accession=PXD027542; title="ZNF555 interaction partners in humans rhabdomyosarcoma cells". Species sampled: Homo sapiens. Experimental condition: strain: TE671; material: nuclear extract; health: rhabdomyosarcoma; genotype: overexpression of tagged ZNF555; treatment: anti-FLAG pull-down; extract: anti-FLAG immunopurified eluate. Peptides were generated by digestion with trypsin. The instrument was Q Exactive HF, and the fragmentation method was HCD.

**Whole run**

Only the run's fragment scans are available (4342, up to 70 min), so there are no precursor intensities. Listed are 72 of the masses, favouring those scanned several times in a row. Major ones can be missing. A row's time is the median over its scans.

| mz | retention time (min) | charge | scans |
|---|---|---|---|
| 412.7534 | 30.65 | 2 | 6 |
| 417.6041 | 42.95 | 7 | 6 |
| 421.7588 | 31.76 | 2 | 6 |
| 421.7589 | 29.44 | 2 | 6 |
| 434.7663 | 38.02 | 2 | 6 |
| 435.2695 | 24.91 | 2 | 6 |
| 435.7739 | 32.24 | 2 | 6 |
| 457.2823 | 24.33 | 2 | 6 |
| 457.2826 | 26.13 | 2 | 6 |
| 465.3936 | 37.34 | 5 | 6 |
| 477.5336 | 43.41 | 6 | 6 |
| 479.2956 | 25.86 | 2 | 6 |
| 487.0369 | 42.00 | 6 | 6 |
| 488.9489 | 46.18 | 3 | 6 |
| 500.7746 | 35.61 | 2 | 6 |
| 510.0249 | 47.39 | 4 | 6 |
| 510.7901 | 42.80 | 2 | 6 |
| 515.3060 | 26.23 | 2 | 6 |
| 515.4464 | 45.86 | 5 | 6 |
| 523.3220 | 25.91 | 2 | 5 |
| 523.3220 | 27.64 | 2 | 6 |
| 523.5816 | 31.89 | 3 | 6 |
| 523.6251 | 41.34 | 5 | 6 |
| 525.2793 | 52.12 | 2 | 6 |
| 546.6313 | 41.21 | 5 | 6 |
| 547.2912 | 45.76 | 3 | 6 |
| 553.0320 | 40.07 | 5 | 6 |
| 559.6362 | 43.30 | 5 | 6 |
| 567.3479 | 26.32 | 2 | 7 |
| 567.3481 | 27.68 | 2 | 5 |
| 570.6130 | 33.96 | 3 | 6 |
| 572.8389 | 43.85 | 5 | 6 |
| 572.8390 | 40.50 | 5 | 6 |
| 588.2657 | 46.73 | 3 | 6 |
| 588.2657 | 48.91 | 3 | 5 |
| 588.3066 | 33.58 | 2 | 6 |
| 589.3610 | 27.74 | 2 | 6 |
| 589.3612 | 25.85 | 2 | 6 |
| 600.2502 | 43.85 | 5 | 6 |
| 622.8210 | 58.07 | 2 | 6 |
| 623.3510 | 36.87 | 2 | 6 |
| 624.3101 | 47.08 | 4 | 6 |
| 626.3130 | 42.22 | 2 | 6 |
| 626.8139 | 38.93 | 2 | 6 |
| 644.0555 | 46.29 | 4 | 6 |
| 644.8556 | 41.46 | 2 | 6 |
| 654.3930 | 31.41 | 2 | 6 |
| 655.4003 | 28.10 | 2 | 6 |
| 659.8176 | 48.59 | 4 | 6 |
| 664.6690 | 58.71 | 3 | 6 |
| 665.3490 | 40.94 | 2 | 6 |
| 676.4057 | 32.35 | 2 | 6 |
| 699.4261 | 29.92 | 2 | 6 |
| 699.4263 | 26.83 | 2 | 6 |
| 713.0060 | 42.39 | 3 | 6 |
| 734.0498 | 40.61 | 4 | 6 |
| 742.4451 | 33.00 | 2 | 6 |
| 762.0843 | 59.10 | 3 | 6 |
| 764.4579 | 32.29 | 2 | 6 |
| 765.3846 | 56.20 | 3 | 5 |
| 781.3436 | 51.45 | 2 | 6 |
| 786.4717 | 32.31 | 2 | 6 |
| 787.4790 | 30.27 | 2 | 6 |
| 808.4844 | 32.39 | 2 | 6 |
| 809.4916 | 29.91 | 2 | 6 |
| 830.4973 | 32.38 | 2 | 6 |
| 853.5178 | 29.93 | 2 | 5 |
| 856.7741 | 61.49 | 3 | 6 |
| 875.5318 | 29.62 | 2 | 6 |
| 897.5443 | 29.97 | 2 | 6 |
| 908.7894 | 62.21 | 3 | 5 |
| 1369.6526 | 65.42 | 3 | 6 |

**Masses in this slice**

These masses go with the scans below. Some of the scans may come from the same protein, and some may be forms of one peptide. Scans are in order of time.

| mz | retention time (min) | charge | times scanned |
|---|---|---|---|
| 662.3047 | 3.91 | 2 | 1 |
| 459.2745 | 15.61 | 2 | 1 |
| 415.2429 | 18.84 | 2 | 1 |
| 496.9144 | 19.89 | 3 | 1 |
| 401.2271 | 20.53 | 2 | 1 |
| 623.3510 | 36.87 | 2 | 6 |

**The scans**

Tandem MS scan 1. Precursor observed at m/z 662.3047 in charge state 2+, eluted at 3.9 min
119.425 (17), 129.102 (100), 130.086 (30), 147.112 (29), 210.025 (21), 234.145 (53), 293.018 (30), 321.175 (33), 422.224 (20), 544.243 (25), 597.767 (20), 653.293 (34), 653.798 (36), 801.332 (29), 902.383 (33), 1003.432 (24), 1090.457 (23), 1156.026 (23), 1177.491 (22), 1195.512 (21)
First choice: EREEQETTSSK
Reliability: 99%
Labelled peaks:
* 147.112 = y_1+
* 234.145 = y_2+
* 321.175 = y_3+
* 422.224 = y_4+
* 801.332 = b_6+
* 902.383 = b_7+
* 1003.432 = b_8+
* 1090.457 = b_9+
* 1177.491 = b_10+
* 129.102 = y_1-H2O+
* 130.086 = y_1-NH3+
* 653.293 = precursor-H2O++
* 653.798 = precursor-NH3++

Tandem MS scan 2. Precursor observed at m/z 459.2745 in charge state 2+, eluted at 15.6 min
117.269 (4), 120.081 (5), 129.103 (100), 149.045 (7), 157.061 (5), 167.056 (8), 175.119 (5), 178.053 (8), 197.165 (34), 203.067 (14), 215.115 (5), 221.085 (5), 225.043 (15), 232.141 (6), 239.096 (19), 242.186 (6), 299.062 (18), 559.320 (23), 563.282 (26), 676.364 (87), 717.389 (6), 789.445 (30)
First choice: KILTTEGR
Reliability: 99%
Labelled peaks:
* 175.119 = y_1+
* 232.141 = y_2+
* 563.282 = y_5+
* 676.364 = y_6+
* 789.445 = y_7+
* 242.186 = b_2+
* 215.115 = y_2-NH3+

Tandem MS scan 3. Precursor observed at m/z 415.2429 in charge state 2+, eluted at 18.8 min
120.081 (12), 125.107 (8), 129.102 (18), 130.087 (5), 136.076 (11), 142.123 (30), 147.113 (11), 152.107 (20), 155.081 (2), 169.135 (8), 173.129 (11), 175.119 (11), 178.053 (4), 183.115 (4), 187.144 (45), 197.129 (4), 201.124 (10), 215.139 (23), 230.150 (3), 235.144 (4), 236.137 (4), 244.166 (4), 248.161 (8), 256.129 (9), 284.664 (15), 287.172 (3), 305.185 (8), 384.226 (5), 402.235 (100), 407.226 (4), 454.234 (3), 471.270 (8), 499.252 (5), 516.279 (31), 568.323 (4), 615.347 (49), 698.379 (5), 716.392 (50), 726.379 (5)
First choice: LTVNPGTK
Reliability: 99%
Labelled peaks:
* 147.113 = y_1+
* 248.161 = y_2+
* 305.185 = y_3+
* 402.235 = y_4+
* 516.279 = y_5+
* 615.347 = y_6+
* 716.392 = y_7+
* 215.139 = b_2+
* 129.102 = y_1-H2O+
* 130.087 = y_1-NH3+
* 230.150 = y_2-H2O+
* 287.172 = y_3-H2O+
* 384.226 = y_4-H2O+
* 499.252 = y_5-NH3+
* 698.379 = y_7-H2O+
* 197.129 = b_2-H2O+
* 187.144 = a_2+
* 155.081 = internal PG
* 173.129 = internal TV-CO
* 183.115 = internal TV-H2O
* 201.124 = internal TV
* 256.129 = internal PGT

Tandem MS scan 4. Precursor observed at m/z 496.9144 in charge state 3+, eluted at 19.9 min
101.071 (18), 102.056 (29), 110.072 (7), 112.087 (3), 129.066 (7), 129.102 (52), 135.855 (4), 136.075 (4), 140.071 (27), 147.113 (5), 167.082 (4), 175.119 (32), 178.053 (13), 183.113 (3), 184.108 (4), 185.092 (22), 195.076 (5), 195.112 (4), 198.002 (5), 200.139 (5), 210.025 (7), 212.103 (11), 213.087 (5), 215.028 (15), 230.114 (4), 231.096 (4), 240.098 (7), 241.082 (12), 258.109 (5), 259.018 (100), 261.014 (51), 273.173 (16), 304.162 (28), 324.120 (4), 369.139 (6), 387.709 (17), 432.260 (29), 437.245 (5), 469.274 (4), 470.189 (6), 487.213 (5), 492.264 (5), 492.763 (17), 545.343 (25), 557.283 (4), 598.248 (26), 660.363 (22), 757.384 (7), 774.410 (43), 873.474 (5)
First choice: QTEEQVNDLKER
Reliability: 99%
Labelled peaks:
* 175.119 = y_1+
* 304.162 = y_2+
* 432.260 = y_3+
* 545.343 = y_4+
* 273.173 = y_4++
* 660.363 = y_5+
* 774.410 = y_6+
* 387.709 = y_6++
* 873.474 = y_7+
* 437.245 = y_7++
* 230.114 = b_2+
* 757.384 = y_6-NH3+
* 492.264 = y_8-H2O++
* 492.763 = y_8-NH3++
* 557.283 = y_9-NH3++
* 212.103 = b_2-H2O+
* 213.087 = b_2-NH3+
* 470.189 = b_4-H2O+
* 598.248 = b_5-H2O+
* 101.071 = a_1+
* 231.096 = internal TE
* 240.098 = internal EQ-H2O
* 258.109 = internal EQ
* 102.056 = Imm-E
* 112.087 = Imm-R-NH3

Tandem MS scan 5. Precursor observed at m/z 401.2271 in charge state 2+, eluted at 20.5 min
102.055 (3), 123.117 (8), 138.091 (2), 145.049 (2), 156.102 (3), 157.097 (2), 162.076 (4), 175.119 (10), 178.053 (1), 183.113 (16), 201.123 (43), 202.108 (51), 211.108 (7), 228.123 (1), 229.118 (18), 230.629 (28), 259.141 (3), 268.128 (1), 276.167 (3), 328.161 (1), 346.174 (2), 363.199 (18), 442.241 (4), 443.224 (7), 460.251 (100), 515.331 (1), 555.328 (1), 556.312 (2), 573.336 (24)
First choice: EVLPSTR
Reliability: 99%
Labelled peaks:
* 175.119 = y_1+
* 276.167 = y_2+
* 363.199 = y_3+
* 460.251 = y_4+
* 230.629 = y_4++
* 573.336 = y_5+
* 229.118 = b_2+
* 259.141 = y_2-NH3+
* 346.174 = y_3-NH3+
* 442.241 = y_4-H2O+
* 443.224 = y_4-NH3+
* 555.328 = y_5-H2O+
* 556.312 = y_5-NH3+
* 211.108 = b_2-H2O+
* 102.055 = a_1+
* 201.123 = a_2+

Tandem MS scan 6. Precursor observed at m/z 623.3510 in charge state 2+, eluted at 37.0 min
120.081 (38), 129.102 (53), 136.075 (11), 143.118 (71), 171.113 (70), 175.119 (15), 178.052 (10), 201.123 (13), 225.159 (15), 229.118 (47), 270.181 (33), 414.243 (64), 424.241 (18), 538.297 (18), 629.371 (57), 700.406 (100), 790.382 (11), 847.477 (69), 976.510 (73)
First choice: GIVEFASKPAAR
Reliability: 99%
Labelled peaks:
* 175.119 = y_1+
* 414.243 = y_4+
* 629.371 = y_6+
* 700.406 = y_7+
* 847.477 = y_8+
* 424.241 = y_8++
* 976.510 = y_9+
* 538.297 = y_10++
* 171.113 = b_2+
* 270.181 = b_3+
* 143.118 = a_2+
* 201.123 = internal VE-CO
* 229.118 = internal VE
* 120.081 = Imm-F

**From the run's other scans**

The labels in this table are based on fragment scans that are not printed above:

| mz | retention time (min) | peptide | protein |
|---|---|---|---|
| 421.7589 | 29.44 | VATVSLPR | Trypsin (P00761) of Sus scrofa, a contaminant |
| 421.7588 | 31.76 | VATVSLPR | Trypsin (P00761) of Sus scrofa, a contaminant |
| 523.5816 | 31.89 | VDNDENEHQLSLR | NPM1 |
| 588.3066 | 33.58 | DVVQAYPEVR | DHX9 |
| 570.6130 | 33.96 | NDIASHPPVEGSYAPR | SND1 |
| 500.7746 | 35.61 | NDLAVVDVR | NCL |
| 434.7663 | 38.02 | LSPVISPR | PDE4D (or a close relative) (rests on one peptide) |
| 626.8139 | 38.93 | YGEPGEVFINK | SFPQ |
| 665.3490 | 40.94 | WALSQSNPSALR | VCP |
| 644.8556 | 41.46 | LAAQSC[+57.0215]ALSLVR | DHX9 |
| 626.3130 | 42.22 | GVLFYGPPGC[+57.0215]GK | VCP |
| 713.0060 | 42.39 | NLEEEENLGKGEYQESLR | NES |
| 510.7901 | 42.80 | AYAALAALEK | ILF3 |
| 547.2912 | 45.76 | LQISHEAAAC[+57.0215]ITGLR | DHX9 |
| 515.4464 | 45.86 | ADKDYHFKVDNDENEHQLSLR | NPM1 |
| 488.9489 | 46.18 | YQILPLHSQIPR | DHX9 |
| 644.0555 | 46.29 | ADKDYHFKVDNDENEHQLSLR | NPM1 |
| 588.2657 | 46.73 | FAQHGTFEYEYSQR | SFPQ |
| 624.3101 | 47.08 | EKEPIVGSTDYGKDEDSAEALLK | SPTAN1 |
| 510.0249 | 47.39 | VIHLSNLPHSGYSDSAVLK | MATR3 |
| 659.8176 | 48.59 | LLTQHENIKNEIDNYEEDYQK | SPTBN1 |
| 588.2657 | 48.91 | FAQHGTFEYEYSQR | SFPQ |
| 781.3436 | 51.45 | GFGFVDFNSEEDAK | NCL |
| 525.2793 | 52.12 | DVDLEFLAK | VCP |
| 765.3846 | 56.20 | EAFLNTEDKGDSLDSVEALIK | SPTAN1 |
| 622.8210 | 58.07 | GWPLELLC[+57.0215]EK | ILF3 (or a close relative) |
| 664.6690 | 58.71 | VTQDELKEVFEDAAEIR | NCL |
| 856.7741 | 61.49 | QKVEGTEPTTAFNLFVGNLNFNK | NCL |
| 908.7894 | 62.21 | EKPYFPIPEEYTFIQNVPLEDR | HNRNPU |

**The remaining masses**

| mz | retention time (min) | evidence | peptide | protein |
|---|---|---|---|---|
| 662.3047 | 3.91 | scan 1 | EREEQETTSSK | TPR |
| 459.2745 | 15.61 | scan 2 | KILTTEGR | DHX9 |
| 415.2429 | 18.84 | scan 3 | LTVNPGTK | PARP1 |
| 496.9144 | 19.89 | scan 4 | QTEEQVNDLKER | TPR |
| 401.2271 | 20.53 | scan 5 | EVLPSTR | SND1 |
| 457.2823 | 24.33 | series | likely an ethoxylated polymer, one of a series 44.026 Da apart in neutral mass | - |
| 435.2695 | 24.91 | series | likely an ethoxylated polymer, one of a series 44.026 Da apart in neutral mass | - |
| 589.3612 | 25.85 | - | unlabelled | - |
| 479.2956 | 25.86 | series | likely an ethoxylated polymer, one of a series 44.026 Da apart in neutral mass | - |
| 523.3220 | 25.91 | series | likely an ethoxylated polymer, one of a series 44.026 Da apart in neutral mass | - |
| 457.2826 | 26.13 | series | likely an ethoxylated polymer, one of a series 44.026 Da apart in neutral mass | - |
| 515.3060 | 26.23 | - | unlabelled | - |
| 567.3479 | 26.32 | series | likely an ethoxylated polymer, one of a series 44.026 Da apart in neutral mass | - |
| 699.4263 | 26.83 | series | likely an ethoxylated polymer, one of a series 44.026 Da apart in neutral mass | - |
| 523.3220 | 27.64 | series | likely an ethoxylated polymer, one of a series 44.026 Da apart in neutral mass | - |
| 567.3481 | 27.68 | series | likely an ethoxylated polymer, one of a series 44.026 Da apart in neutral mass | - |
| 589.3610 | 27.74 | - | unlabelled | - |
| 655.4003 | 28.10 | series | likely an ethoxylated polymer, one of a series 44.026 Da apart in neutral mass | - |
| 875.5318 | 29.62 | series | likely an ethoxylated polymer, one of a series 44.026 Da apart in neutral mass | - |
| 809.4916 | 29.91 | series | likely an ethoxylated polymer, one of a series 44.026 Da apart in neutral mass | - |
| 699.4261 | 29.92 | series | likely an ethoxylated polymer, one of a series 44.026 Da apart in neutral mass | - |
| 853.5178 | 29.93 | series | likely an ethoxylated polymer, one of a series 44.026 Da apart in neutral mass | - |
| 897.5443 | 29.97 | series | likely an ethoxylated polymer, one of a series 44.026 Da apart in neutral mass | - |
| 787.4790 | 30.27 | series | likely an ethoxylated polymer, one of a series 44.026 Da apart in neutral mass | - |
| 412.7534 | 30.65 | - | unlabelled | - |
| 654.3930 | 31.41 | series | likely an ethoxylated polymer, one of a series 44.026 Da apart in neutral mass | - |
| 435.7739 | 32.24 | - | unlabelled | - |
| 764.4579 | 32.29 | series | likely an ethoxylated polymer, one of a series 44.026 Da apart in neutral mass | - |
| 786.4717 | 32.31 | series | likely an ethoxylated polymer, one of a series 44.026 Da apart in neutral mass | - |
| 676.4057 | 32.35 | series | likely an ethoxylated polymer, one of a series 44.026 Da apart in neutral mass | - |
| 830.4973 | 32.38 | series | likely an ethoxylated polymer, one of a series 44.026 Da apart in neutral mass | - |
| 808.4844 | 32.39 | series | likely an ethoxylated polymer, one of a series 44.026 Da apart in neutral mass | - |
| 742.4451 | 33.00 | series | likely an ethoxylated polymer, one of a series 44.026 Da apart in neutral mass | - |
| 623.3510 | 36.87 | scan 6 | GIVEFASKPAAR | SFPQ |
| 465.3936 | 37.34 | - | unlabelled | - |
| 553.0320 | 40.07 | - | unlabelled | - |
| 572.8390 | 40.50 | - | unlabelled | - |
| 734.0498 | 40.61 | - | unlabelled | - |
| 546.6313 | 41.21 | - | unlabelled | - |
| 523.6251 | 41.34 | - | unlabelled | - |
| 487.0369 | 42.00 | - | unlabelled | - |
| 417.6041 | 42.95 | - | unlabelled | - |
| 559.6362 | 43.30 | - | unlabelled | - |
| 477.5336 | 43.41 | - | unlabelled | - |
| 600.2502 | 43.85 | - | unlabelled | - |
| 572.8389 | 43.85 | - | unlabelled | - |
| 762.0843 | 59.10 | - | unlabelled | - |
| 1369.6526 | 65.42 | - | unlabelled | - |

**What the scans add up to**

- Scans 1 and 4: 2 peptides of Nucleoprotein TPR (TPR, P12270). These scans cover residues 565-575 and 943-954 of its 2363 residues.